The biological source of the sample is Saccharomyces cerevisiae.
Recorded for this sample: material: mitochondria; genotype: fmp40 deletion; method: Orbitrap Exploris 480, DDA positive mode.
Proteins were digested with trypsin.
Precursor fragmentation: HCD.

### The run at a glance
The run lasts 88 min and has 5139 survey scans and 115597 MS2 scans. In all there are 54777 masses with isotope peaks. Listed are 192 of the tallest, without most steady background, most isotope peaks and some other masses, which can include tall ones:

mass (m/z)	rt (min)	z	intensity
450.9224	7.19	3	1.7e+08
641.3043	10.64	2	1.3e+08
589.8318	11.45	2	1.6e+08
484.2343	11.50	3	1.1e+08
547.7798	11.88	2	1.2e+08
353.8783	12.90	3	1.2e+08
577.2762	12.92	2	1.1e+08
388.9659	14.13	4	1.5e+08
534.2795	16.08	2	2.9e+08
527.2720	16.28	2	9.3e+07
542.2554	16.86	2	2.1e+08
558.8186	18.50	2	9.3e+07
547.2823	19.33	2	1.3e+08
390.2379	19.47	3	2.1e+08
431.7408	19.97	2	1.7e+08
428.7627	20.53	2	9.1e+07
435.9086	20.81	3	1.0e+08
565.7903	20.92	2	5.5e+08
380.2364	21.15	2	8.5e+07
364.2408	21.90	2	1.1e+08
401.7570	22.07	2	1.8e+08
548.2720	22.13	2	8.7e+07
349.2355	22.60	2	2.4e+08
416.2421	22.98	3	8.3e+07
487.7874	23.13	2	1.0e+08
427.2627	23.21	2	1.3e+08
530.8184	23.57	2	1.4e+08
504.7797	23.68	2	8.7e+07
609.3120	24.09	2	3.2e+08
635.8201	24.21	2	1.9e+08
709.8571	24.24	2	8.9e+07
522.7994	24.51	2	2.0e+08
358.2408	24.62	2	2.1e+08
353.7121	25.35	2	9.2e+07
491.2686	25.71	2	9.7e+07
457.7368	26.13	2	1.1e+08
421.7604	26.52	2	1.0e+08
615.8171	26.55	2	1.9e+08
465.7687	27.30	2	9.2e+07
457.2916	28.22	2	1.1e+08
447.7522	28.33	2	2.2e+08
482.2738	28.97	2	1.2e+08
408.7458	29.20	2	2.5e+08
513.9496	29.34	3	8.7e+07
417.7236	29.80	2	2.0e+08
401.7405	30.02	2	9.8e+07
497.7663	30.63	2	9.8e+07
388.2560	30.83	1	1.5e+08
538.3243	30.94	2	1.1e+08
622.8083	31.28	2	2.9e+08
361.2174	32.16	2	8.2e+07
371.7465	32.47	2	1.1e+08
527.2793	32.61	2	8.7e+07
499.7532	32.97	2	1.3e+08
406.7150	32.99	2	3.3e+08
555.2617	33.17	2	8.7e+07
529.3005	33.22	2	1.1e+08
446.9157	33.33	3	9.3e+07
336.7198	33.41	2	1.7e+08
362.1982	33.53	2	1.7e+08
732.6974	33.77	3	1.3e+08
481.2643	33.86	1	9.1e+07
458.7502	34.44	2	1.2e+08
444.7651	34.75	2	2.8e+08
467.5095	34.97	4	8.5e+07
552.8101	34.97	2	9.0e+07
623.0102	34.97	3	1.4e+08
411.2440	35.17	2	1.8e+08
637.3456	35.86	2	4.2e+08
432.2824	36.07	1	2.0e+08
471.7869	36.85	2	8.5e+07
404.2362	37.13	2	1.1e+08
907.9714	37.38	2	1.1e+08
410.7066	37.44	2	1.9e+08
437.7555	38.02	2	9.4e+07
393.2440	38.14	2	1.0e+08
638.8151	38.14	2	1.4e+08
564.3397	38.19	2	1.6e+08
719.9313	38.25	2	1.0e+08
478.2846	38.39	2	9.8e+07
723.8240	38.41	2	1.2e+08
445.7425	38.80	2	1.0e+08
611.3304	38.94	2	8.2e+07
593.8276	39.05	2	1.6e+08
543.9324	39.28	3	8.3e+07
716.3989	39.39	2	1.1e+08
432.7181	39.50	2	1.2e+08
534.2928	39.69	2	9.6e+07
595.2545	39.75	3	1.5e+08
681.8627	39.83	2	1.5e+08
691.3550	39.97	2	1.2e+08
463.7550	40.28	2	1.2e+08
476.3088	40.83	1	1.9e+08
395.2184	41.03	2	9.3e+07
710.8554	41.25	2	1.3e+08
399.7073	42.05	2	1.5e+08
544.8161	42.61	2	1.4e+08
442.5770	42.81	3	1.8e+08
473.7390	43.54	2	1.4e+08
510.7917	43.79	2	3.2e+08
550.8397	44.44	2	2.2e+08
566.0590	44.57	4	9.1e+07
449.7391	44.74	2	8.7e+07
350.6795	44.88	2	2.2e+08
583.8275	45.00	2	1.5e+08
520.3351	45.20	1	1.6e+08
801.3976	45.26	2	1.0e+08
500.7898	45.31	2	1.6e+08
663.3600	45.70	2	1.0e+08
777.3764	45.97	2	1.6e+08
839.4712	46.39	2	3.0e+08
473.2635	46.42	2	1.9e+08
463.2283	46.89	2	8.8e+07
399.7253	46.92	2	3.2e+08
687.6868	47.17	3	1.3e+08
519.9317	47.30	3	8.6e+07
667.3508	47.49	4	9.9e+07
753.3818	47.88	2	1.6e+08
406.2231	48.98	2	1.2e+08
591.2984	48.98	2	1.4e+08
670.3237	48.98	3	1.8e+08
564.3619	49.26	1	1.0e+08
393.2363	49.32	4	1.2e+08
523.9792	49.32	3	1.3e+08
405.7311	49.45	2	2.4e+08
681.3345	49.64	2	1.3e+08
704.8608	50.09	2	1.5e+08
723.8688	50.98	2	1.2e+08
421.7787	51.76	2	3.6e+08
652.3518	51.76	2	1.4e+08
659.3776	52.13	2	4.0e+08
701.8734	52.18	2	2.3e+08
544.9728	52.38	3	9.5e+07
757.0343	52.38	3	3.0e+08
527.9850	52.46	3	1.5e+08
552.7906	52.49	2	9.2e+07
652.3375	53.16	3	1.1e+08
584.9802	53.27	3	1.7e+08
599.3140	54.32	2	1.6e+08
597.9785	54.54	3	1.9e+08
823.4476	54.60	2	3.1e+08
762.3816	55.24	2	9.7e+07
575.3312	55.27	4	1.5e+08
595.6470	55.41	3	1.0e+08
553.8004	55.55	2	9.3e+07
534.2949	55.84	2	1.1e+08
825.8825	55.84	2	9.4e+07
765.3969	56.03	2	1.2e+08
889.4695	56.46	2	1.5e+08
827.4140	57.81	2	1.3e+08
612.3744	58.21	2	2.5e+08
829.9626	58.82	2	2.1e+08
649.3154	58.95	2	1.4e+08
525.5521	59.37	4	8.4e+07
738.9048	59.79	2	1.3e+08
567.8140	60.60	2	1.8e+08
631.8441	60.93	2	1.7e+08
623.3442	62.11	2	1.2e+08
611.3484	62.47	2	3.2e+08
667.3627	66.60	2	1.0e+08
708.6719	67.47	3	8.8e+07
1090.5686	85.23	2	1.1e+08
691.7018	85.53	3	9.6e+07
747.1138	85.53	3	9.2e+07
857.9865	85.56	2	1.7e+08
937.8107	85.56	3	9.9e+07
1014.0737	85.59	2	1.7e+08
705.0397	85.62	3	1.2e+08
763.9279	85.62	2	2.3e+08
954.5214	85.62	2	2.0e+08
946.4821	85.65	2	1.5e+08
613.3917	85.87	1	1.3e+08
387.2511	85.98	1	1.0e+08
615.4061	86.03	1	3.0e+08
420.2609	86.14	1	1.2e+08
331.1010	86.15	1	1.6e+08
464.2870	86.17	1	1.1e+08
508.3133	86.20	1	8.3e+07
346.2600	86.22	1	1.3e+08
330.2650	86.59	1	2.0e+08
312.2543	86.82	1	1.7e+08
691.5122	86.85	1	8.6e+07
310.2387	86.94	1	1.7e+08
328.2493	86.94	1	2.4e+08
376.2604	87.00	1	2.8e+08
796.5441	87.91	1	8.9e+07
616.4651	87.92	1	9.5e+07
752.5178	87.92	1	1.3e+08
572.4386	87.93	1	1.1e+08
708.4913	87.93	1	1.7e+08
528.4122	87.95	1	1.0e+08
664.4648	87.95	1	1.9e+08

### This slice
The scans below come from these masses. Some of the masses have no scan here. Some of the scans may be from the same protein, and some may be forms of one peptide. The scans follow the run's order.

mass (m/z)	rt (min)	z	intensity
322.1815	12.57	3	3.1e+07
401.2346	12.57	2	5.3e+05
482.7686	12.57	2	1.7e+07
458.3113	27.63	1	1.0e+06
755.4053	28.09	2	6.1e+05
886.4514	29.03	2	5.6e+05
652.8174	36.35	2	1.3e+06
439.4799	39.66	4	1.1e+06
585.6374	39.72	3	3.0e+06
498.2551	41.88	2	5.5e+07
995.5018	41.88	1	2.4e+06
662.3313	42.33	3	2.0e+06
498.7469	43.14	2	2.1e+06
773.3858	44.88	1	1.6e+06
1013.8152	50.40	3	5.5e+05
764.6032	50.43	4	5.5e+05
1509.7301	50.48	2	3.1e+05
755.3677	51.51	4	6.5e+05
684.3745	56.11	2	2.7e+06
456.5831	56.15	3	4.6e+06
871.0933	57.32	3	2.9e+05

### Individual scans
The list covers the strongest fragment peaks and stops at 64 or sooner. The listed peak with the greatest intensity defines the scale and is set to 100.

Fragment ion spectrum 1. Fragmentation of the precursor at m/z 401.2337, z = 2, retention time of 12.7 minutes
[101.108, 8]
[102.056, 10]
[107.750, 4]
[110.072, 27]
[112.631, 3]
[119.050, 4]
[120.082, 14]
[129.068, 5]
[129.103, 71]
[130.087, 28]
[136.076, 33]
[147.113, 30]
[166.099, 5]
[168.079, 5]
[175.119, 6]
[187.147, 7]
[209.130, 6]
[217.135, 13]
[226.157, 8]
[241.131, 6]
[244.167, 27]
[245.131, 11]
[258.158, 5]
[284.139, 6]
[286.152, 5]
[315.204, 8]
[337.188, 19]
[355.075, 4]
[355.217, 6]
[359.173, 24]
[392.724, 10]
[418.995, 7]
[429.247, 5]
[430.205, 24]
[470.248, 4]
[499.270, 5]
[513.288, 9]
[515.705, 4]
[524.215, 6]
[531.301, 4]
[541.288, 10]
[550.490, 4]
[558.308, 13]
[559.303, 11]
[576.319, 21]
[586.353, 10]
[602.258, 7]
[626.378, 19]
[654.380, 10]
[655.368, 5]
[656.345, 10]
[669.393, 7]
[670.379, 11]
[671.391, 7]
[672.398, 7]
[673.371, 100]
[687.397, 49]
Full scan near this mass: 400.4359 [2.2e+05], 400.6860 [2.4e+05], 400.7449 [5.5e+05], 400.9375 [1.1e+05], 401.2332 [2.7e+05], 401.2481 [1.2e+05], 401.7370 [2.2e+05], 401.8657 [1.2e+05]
Peak labels: 101.108 a1 | 120.082 F immonium | 129.103 y1-H2O | 130.087 y1-NH3 | 147.113 y1 | 209.130 b2-NH3 | 217.135 internal PF-CO | 226.157 b2 | 244.167 y2 | 245.131 internal PF | 315.204 y3 | 337.188 y6^2+ | 355.217 b3-H2O | 359.173 internal PFN | 392.724 precursor-NH3^2+ | 429.247 y4 | 470.248 b4-NH3 | 541.288 b5-NH3 | 558.308 b5 | 576.319 y5 | 655.368 b6 | 656.345 y6-NH3 | 673.371 y6
Sequence: KPFNAPK [0.90]

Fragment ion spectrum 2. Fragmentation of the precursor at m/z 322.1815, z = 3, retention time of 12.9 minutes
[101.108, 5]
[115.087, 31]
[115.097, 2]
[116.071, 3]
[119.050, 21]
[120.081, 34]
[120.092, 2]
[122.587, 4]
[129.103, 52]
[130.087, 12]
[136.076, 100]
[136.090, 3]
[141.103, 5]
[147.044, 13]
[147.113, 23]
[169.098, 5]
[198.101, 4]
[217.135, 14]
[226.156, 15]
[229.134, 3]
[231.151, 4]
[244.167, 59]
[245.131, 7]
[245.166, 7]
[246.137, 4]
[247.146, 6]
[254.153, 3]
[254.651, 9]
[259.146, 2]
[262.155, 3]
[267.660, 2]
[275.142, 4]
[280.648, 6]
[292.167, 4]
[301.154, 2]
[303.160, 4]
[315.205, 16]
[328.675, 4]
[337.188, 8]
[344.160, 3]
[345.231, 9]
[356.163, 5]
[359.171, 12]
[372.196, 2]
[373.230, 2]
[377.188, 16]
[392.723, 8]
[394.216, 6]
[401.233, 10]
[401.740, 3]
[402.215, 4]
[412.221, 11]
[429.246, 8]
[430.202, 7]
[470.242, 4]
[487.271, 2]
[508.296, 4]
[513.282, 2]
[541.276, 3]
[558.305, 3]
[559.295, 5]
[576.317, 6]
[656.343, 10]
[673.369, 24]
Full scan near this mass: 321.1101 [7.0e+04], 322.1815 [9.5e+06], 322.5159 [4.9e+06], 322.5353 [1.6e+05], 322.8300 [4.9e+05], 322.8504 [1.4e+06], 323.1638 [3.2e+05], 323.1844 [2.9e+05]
Against scan 1, the neutral mass is about 163.07 Da heavier. The two peak together, so the shorter may have broken off the longer in the ion source. Recurring here: that scan's y1, y2, y3, y4, y5, y6 and y6^2+.
Peak labels: 101.108 K immonium | 120.081 F immonium | 122.587 y2^2+ | 129.103 y1-H2O | 130.087 y1-NH3 | 136.076 Y immonium | 141.103 internal AP-CO | 147.113 y1 | 169.098 internal AP | 217.135 internal PF-CO | 226.156 y2-H2O | 244.167 y2 | 245.131 internal PF | 275.142 b2-NH3 | 292.167 b2 | 315.205 y3 | 328.675 y6-NH3^2+ | 337.188 y6^2+ | 359.171 internal PFN | 372.196 b3-NH3 | 392.723 y7-NH3^2+ | 401.233 y7^2+ | 412.221 y4-NH3 | 429.246 y4 | 487.271 internal KPFN | 559.295 y5-NH3 | 576.317 y5 | 656.343 y6-NH3 | 673.369 y6
Sequence: YKPFNAPK [0.99]

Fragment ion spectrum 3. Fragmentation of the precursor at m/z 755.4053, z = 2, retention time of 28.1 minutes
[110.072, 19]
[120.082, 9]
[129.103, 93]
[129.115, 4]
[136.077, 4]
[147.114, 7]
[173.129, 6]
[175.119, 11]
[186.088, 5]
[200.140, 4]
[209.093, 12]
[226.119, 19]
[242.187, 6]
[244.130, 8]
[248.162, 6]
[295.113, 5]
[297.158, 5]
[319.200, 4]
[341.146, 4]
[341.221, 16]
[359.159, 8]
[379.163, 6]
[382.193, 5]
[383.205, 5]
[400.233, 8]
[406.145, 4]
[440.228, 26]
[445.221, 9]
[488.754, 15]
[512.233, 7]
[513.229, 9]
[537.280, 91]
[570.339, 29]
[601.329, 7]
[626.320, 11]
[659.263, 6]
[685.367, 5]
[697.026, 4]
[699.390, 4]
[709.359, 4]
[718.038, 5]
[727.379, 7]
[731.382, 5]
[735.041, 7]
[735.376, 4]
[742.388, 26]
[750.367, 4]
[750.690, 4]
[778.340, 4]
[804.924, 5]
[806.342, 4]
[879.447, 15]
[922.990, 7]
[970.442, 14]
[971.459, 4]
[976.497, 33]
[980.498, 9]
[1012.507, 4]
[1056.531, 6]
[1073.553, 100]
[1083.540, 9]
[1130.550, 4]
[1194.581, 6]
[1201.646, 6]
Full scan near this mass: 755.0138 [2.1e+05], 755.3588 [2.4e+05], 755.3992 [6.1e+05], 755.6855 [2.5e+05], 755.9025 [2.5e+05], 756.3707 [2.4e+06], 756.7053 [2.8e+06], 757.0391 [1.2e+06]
Peak labels: 120.082 F immonium | 129.103 y1-H2O | 147.114 y1 | 200.140 b2 | 248.162 y2 | 297.158 b3-NH3 | 319.200 y3 | 709.359 y6 | 970.442 y9 | 1083.540 y10
Sequence: KANLLSSSNFEATK [0.90]

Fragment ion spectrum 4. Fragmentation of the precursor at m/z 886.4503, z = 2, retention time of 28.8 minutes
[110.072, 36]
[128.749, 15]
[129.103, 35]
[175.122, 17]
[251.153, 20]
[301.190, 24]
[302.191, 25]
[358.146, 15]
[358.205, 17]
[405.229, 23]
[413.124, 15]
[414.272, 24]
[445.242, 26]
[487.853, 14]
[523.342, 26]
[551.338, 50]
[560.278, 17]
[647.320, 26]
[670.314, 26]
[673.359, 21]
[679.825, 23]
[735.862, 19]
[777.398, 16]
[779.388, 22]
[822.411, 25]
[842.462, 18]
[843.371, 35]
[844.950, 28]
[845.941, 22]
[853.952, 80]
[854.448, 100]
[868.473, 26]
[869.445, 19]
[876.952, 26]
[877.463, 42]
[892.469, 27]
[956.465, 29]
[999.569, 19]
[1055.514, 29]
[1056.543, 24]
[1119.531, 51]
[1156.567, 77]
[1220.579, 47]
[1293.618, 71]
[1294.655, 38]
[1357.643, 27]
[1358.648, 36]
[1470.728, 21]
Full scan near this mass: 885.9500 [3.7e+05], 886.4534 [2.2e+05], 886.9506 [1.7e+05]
Peak labels: 110.072 H immonium | 175.122 y1 | 301.190 b3 | 405.229 y3-CH4SO | 414.272 b4 | 523.342 a5 | 551.338 b5 | 670.314 y11-H2O^2+ | 735.862 y12^2+ | 843.371 y7 | 876.952 precursor-H2O^2+ | 892.469 y8-CH4SO | 956.465 y8 | 999.569 b9 | 1119.531 y9 | 1220.579 y10 | 1357.643 y11 | 1358.648 y11 iso1 | 1470.728 y12
Sequence: KATIHTYLATSDM[+15.9949]FR as its M+1 isotope [0.99]

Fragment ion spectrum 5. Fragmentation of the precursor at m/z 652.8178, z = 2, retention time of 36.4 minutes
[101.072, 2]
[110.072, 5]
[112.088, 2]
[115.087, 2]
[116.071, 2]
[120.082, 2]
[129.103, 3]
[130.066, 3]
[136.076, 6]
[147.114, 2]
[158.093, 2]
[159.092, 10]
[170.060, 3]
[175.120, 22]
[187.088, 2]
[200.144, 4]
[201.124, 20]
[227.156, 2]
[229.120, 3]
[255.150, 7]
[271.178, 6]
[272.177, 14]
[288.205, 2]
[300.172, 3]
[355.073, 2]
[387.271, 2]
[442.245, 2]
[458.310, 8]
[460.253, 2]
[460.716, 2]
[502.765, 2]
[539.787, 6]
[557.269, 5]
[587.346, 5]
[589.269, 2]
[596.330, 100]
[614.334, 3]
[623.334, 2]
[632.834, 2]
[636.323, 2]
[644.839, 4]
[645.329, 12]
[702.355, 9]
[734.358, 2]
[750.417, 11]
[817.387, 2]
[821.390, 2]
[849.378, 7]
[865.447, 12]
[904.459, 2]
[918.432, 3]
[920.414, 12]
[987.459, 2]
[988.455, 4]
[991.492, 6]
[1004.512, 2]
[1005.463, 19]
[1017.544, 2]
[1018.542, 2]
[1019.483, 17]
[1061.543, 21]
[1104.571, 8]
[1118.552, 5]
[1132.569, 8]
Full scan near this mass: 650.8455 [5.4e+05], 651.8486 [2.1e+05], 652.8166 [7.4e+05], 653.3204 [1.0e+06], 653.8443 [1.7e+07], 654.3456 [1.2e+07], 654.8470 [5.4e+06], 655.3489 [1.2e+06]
Peak labels: 101.072 Q immonium | 112.088 R-NH3 immonium | 159.092 W immonium | 272.177 a2 | 300.172 b2 | 589.269 y5 | 702.355 y6 | 817.387 y7 | 918.432 y8 | 987.459 y9-H2O | 1005.463 y9 | 1118.552 y10
Sequence: WLSTDLRDGNQ [0.95]

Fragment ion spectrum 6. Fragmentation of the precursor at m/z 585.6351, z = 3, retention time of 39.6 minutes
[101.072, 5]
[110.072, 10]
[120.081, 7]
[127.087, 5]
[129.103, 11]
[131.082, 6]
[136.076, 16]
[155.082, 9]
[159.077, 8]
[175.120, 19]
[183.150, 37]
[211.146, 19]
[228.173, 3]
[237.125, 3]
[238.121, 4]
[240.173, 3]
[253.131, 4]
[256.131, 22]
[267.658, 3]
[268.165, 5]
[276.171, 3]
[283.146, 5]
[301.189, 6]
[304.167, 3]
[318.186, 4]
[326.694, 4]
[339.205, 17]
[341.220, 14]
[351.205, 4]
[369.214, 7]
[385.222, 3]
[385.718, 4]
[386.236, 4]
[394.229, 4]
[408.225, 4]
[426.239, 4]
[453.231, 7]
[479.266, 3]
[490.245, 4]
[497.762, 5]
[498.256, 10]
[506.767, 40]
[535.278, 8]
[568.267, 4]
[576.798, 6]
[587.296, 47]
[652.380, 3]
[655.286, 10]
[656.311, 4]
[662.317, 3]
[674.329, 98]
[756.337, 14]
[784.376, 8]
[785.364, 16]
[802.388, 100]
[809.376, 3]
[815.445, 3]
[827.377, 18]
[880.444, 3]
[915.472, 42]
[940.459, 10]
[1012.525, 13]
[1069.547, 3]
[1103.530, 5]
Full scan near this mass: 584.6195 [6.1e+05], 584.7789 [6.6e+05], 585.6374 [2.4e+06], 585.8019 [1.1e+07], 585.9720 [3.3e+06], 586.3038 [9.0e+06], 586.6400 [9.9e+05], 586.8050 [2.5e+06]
Peak labels: 110.072 H immonium | 120.081 F immonium | 136.076 Y immonium | 175.120 y1 | 267.658 b5-NH3^2+ | 276.171 b5^2+ | 301.189 b3 | 326.694 b6^2+ | 408.225 b7^2+ | 453.231 y3 | 652.380 b6 | 655.286 y5 | 662.317 y11-H2O^2+ | 756.337 y6 | 815.445 b7 | 827.377 y7 | 940.459 y8 | 1103.530 y9
Sequence: KATIHTYLATSDMFR [0.99]
Likely also present: TGPLQSPWER, 2+, precursor 585.80. Ions: 159.077 b2 | 256.131 b3 | 369.214 b4 | 490.245 y3 | 587.296 y4 | 674.329 y5 | 802.388 y6 | 915.472 y7 | 1012.525 y8 | 1069.547 y9

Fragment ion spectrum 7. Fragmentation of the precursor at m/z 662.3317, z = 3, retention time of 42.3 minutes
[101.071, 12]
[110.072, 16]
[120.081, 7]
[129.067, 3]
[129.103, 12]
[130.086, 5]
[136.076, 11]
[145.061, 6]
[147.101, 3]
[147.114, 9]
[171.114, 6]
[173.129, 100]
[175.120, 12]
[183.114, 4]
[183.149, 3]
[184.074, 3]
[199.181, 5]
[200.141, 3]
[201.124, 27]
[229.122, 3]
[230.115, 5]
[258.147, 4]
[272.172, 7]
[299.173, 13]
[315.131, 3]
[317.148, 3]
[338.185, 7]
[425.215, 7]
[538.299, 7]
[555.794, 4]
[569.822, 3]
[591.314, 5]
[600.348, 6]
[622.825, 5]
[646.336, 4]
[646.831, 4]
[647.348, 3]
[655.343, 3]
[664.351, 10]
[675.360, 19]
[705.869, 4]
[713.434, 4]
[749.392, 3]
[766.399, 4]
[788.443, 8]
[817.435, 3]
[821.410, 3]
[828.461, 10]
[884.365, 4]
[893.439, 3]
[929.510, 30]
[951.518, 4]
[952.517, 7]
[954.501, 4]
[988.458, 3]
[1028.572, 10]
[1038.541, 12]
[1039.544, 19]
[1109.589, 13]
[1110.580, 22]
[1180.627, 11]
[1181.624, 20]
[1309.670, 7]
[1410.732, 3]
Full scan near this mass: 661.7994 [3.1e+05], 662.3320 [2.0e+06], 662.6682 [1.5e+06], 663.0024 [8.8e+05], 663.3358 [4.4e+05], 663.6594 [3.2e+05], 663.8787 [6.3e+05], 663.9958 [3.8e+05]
Peak labels: 101.071 Q immonium | 110.072 H immonium | 136.076 Y immonium | 145.061 internal GS | 171.114 internal LG | 173.129 a2 | 175.120 y1 | 183.114 b2-H2O | 201.124 b2 | 230.115 internal TQ | 258.147 b3 | 317.148 internal STQ | 338.185 y2 | 425.215 y3 | 538.299 y4 | 646.336 y11-NH3^2+ | 675.360 y5 | 788.443 y6 | 951.518 y7 | 1038.541 y8 | 1109.589 y9 | 1180.627 y10
Sequence: SLGSGSSTQAASYIHLSYR [0.99]

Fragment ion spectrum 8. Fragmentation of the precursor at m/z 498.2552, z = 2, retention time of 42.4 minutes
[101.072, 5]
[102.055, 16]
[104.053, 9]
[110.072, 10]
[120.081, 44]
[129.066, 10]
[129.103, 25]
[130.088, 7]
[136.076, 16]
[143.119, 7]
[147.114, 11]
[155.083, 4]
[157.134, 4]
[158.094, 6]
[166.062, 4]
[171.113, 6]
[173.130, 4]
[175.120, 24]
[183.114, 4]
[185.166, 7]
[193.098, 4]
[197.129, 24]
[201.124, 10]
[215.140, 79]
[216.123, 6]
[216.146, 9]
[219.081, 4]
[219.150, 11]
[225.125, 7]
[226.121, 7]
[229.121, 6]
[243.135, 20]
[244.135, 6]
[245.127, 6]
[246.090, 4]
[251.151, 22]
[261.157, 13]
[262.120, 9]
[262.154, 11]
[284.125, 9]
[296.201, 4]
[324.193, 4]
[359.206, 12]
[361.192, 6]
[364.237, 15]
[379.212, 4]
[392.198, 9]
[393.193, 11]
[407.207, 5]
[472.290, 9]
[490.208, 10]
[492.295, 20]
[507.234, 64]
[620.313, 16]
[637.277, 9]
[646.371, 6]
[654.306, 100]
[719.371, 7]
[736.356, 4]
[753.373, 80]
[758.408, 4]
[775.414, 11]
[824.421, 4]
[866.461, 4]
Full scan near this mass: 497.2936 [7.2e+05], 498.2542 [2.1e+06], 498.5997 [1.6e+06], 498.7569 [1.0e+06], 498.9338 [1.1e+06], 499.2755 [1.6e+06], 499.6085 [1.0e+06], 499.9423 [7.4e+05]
Peak labels: 102.055 a1 | 104.053 M immonium | 120.081 F immonium | 158.094 y1-NH3 | 175.120 y1 | 215.140 a2 | 219.081 internal MS | 225.125 b2-H2O | 243.135 b2 | 245.127 y2-NH3 | 246.090 internal NM | 262.120 internal FN | 262.154 y2 | 324.193 b3-H2O | 393.193 y3 | 490.208 y4-NH3 | 507.234 y4 | 637.277 y5-NH3 | 654.306 y5 | 753.373 y6 | 866.461 y7
Sequence: EIVFNMSR [0.99]
Likely also present: LHLQPGEVLDMNK, 3+, precursor 498.60. Ions: 147.114 y1 | 251.151 b2 | 261.157 y2 | 364.237 b3 | 392.198 y3 | 492.295 b4 | 620.313 y5 | 646.371 b6 | 775.414 b7

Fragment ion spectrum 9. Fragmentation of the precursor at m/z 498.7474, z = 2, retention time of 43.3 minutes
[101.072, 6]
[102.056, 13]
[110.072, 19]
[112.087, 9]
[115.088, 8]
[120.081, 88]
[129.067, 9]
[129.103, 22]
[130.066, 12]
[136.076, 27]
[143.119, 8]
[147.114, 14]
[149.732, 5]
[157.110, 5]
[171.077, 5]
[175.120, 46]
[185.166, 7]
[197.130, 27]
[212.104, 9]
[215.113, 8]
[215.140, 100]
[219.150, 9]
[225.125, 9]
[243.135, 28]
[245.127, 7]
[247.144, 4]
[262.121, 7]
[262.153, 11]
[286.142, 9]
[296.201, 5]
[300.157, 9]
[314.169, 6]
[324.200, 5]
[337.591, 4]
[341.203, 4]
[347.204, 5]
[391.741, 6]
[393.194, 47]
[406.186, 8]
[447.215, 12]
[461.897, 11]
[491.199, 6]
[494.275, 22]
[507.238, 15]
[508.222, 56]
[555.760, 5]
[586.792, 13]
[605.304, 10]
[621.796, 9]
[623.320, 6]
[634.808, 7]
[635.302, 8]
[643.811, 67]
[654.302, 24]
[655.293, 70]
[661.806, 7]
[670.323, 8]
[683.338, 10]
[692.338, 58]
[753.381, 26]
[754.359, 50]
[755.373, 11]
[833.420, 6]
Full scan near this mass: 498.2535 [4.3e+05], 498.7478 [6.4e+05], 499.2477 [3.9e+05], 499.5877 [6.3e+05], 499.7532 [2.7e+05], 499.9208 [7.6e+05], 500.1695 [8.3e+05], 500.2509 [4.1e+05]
Compared with scan 8, the neutral mass is about 0.98 Da heavier. Recurring here: scan 8's b2, y1, y2 and y3. Shifted by that mass: scan 8's y4 to 508.222, y5 to 655.293, y6 to 754.359.
Peak labels: 102.056 a1 | 112.087 R-NH3 immonium | 120.081 F immonium | 157.110 y1-H2O | 175.120 y1 | 215.140 a2 | 219.150 internal VF-CO | 225.125 b2-H2O | 243.135 b2 | 245.127 y2-NH3 | 247.144 internal VF | 262.153 y2 | 393.194 y3 | 491.199 y4-NH3 | 508.222 y4 | 655.293 y5 | 754.359 y6
Sequence: EIVFN[+0.9840]MSR [0.99]

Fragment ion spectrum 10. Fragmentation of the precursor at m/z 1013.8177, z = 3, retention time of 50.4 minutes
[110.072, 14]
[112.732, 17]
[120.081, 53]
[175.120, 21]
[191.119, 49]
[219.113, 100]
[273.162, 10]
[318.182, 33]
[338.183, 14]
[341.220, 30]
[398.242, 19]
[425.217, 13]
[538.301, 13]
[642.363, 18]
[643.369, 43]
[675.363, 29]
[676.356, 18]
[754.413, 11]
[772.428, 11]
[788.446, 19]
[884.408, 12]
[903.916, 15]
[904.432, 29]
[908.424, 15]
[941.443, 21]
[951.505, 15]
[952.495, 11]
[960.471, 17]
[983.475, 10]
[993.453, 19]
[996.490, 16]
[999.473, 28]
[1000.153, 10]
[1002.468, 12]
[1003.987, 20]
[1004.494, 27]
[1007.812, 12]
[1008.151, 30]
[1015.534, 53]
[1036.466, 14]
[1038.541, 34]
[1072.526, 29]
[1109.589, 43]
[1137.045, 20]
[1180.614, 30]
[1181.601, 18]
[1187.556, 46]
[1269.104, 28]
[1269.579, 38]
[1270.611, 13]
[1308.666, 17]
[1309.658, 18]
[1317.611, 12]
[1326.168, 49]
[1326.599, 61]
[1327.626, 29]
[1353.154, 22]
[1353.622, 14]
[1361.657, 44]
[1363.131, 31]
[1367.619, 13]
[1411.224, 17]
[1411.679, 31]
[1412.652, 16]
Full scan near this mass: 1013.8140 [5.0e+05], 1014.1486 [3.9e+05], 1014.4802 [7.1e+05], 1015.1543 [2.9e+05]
Peak labels: no assignments
Sequence: unidentified

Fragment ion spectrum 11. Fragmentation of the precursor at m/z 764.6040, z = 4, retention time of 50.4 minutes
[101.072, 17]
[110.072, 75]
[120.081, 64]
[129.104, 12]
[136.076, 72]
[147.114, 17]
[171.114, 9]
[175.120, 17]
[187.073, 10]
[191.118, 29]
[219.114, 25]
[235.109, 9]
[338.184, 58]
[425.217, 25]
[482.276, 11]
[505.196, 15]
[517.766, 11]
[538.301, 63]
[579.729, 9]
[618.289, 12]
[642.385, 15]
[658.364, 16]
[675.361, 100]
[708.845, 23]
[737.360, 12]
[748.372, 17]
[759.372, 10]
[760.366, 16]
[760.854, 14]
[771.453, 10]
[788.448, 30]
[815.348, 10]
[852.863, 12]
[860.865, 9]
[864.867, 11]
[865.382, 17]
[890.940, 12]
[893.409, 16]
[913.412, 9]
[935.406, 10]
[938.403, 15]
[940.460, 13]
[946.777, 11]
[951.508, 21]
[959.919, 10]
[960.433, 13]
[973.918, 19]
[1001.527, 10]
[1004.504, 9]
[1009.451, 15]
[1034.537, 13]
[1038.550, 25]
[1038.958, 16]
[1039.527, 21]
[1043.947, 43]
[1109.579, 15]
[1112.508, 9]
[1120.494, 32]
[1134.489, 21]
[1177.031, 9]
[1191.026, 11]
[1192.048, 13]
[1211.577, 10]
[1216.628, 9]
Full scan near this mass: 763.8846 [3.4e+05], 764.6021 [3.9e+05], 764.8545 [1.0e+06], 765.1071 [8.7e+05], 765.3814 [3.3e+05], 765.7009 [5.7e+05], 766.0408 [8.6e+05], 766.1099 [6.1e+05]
Peak labels: 101.072 Q immonium | 110.072 H immonium | 120.081 F immonium | 136.076 Y immonium | 171.114 internal AV | 175.120 y1 | 191.118 a2 | 219.114 b2 | 338.184 y2 | 425.217 y3 | 538.301 y4 | 579.729 b10^2+ | 675.361 y5 | 788.448 y6 | 913.412 y25^3+ | 938.403 b18^2+ | 951.508 y7 | 973.918 b19^2+ | 1038.550 y8 | 1043.947 b21-H2O^2+ | 1109.579 y9 | 1134.489 b22^2+ | 1191.026 b23^2+
Sequence: FAVANYTEHSLGSGSSTQAASYIHLSYR with a calcium ion in place of two protons (+37.947 Da) (unlocalised) [0.40]

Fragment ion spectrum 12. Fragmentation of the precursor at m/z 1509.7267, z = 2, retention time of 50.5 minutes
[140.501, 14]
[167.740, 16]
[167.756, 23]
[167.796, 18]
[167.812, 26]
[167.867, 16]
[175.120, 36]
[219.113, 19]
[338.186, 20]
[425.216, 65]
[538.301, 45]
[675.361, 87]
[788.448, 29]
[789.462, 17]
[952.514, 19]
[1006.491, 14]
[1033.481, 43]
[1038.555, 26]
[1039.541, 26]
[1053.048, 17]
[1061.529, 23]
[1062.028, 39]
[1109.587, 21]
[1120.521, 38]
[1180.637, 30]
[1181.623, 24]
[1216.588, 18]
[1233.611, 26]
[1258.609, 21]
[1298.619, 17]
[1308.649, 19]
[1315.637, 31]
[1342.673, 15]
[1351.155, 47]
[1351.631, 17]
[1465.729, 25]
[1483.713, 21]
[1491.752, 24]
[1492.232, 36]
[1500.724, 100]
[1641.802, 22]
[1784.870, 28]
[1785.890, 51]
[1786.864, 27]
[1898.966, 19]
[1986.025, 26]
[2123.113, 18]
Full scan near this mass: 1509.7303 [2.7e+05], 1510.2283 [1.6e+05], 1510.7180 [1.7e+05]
Peak labels: 175.120 y1 | 219.113 b2 | 338.186 y2 | 425.216 y3 | 538.301 y4 | 675.361 y5 | 788.448 y6 | 1033.481 b9 | 1038.555 y8 | 1061.529 y20^2+ | 1062.028 y20^2+ iso1 | 1109.587 y9 | 1120.521 b10 | 1180.637 y10 | 1216.588 b11-NH3 | 1233.611 b11 | 1500.724 precursor-NH3^2+ | 1784.870 y17
Sequence: FAVANYTEHSLGSGSSTQAASYIHLSYR as its M+1 isotope [0.50]; or FAVANYTEHSLGSGSSTQ[+0.9840]AASYIHLSYR [0.50]
The extra dalton could be deamidation or an isotope peak.

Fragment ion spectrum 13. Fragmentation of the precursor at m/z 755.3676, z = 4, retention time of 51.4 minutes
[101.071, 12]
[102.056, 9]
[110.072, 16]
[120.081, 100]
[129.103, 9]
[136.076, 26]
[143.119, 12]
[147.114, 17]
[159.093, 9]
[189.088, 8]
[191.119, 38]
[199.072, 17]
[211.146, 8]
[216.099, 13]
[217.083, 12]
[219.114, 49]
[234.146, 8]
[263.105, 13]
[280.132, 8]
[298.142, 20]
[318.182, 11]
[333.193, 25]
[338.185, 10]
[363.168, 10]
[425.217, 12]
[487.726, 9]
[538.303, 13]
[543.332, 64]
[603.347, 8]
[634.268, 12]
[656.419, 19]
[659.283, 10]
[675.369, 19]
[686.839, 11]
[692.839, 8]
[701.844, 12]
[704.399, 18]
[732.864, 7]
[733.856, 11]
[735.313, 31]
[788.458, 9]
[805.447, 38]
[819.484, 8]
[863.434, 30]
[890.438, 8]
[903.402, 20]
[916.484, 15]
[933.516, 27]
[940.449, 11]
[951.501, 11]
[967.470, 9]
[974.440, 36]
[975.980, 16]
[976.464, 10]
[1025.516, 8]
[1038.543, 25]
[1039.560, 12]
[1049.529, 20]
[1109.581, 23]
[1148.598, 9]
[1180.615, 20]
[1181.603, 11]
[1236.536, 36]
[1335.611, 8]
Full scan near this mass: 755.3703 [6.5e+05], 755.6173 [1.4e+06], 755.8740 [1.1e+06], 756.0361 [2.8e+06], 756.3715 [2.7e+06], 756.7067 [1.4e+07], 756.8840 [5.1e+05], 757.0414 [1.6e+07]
Peak labels: 101.071 Q immonium | 102.056 E immonium | 110.072 H immonium | 120.081 F immonium | 136.076 Y immonium | 191.119 a2 | 219.114 b2 | 318.182 b3 | 338.185 y2 | 425.217 y3 | 538.303 y4 | 675.369 y5 | 951.501 y7 | 1038.543 y8 | 1109.581 y9 | 1180.615 y10
Sequence: FAVANYTEHSLGSGSSTQAASYIHLSYR as its M+1 isotope [0.45]; or FAVAN[+0.9840]YTEHSLGSGSSTQAASYIHLSYR [0.40]

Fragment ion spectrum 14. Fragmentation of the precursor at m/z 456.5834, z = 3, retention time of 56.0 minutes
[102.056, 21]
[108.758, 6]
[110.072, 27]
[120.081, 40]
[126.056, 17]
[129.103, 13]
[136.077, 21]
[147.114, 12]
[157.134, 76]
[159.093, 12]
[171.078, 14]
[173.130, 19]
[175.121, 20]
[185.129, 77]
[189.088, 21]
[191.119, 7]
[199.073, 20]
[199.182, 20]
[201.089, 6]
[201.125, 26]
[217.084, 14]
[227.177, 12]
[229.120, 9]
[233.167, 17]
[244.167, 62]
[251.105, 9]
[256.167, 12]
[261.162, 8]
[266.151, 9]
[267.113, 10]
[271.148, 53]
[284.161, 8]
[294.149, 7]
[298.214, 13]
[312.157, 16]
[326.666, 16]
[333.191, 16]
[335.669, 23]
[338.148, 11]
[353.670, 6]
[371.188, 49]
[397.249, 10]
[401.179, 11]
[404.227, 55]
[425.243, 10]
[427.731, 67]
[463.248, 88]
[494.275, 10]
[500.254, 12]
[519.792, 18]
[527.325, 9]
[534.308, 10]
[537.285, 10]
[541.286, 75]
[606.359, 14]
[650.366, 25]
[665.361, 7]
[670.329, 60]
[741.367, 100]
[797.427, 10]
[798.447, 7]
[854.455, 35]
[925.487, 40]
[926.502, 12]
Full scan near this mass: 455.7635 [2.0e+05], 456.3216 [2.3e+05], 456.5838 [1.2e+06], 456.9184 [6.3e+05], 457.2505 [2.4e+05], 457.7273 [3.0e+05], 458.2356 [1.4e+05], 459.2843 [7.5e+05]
Peak labels: 102.056 a1 | 110.072 H immonium | 157.134 internal IA-CO | 173.130 internal SI-CO | 175.121 y1 | 185.129 internal IA | 189.088 a2 | 199.073 b2-H2O | 199.182 internal II-CO | 201.089 internal AE | 201.125 internal SI | 217.084 b2 | 227.177 internal II | 256.167 internal ALA | 267.113 internal EH | 271.148 y5^2+ | 298.214 internal IIA | 312.157 b3-H2O | 326.666 y6-H2O^2+ | 333.191 y3 | 335.669 y6^2+ | 338.148 internal AEH | 371.188 y7^2+ | 404.227 y4 | 425.243 b4-H2O | 427.731 y8^2+ | 463.248 y9^2+ | 519.792 y10^2+ | 541.286 y5 | 670.329 y6 | 741.367 y7 | 854.455 y8 | 925.487 y9
Sequence: ESIIALAEHAASR [0.99]

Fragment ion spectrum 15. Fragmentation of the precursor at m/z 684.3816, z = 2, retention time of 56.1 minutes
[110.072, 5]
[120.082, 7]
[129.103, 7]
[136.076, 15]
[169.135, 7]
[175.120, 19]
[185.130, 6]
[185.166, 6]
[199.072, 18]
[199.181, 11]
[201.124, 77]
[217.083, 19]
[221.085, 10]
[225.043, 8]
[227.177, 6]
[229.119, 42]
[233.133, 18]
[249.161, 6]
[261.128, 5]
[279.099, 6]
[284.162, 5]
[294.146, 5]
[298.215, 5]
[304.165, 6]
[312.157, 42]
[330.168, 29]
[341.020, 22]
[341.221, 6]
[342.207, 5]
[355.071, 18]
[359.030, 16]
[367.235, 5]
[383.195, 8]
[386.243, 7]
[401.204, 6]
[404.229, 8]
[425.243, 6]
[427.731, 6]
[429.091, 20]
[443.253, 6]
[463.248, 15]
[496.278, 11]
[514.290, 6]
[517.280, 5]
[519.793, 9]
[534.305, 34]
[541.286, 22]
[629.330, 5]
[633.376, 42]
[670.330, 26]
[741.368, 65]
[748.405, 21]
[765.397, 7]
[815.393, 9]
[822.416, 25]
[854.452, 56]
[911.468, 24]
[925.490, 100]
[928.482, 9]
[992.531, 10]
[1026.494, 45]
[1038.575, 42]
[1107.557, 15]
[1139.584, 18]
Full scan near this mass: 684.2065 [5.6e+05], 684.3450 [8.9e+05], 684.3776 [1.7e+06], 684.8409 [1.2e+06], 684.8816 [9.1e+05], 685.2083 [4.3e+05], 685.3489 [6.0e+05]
Peak labels: 110.072 H immonium | 175.120 y1 | 185.130 internal IA | 199.072 b2-H2O | 199.181 internal II-CO | 201.124 internal SI | 217.083 b2 | 227.177 internal II | 298.215 internal IIA | 312.157 b3-H2O | 330.168 b3 | 404.229 y4 | 425.243 b4-H2O | 427.731 y8^2+ | 443.253 b4 | 463.248 y9^2+ | 496.278 b5-H2O | 514.290 b5 | 519.793 y10^2+ | 541.286 y5 | 670.330 y6 | 741.368 y7 | 854.452 y8 | 925.490 y9 | 1038.575 y10
Sequence: Q[+0.9840]SIIALAEHAASR [0.90]

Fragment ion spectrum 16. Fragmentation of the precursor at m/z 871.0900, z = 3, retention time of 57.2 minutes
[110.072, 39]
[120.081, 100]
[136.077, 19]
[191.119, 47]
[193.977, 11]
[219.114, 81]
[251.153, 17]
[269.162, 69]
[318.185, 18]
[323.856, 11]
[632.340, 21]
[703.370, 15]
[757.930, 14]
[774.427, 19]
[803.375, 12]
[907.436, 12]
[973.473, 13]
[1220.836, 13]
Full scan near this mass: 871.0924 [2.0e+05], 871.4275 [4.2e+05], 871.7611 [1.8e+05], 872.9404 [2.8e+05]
Peak labels: 110.072 H immonium | 120.081 F immonium | 136.077 Y immonium | 191.119 a2 | 219.114 b2 | 251.153 y2-H2O | 269.162 y2 | 318.185 b3 | 632.340 y5 | 703.370 y6 | 774.427 y7 | 973.473 y19^2+
Sequence: FAVANYTEHSLGSGSSTQAASYIHL [0.90]

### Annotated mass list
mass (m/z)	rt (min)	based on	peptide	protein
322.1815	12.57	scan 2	YKPFNAPK	LEU4
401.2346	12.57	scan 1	KPFNAPK	LEU4
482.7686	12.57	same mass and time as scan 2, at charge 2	YKPFNAPK	LEU4
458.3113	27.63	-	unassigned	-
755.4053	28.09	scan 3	KANLLSSSNFEATK	COR1
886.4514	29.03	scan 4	KATIHTYLATSDM[+15.9949]FR as its M+1 isotope	LEU4
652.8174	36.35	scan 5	WLSTDLRDGNQ	LEU4 (or a close relative)
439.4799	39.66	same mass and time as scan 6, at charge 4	KATIHTYLATSDMFR	LEU4
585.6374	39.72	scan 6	KATIHTYLATSDMFR	LEU4
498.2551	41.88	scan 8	EIVFNMSR	LEU4 (or a close relative)
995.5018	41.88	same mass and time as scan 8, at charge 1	EIVFNMSR	LEU4 (or a close relative)
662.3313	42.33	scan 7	SLGSGSSTQAASYIHLSYR	LEU4
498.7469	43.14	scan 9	EIVFN[+0.9840]MSR	LEU4 (or a close relative)
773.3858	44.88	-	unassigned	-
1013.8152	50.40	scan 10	unassigned	-
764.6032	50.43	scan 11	FAVANYTEHSLGSGSSTQAASYIHLSYR, carrying a calcium ion in place of two protons (+37.947 Da) at an undetermined site (only a guess)	LEU4, if the peptide is right
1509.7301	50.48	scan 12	FAVANYTEHSLGSGSSTQAASYIHLSYR as its M+1 isotope (uncertain)	LEU4
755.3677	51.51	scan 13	FAVANYTEHSLGSGSSTQAASYIHLSYR as its M+1 isotope (modification uncertain)	LEU4
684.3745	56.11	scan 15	Q[+0.9840]SIIALAEHAASR	a variant or close relative of LEU4
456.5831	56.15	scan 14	ESIIALAEHAASR	LEU4
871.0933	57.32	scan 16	FAVANYTEHSLGSGSSTQAASYIHL	LEU4

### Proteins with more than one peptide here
- Scans 1, 2, 4, 5, 6, 7, 8, 9, 12, 13, 14, 15 and 16: 10 peptides of 2-isopropylmalate synthase (LEU4, P06208) or of its close relatives. Scan 11 may belong here too.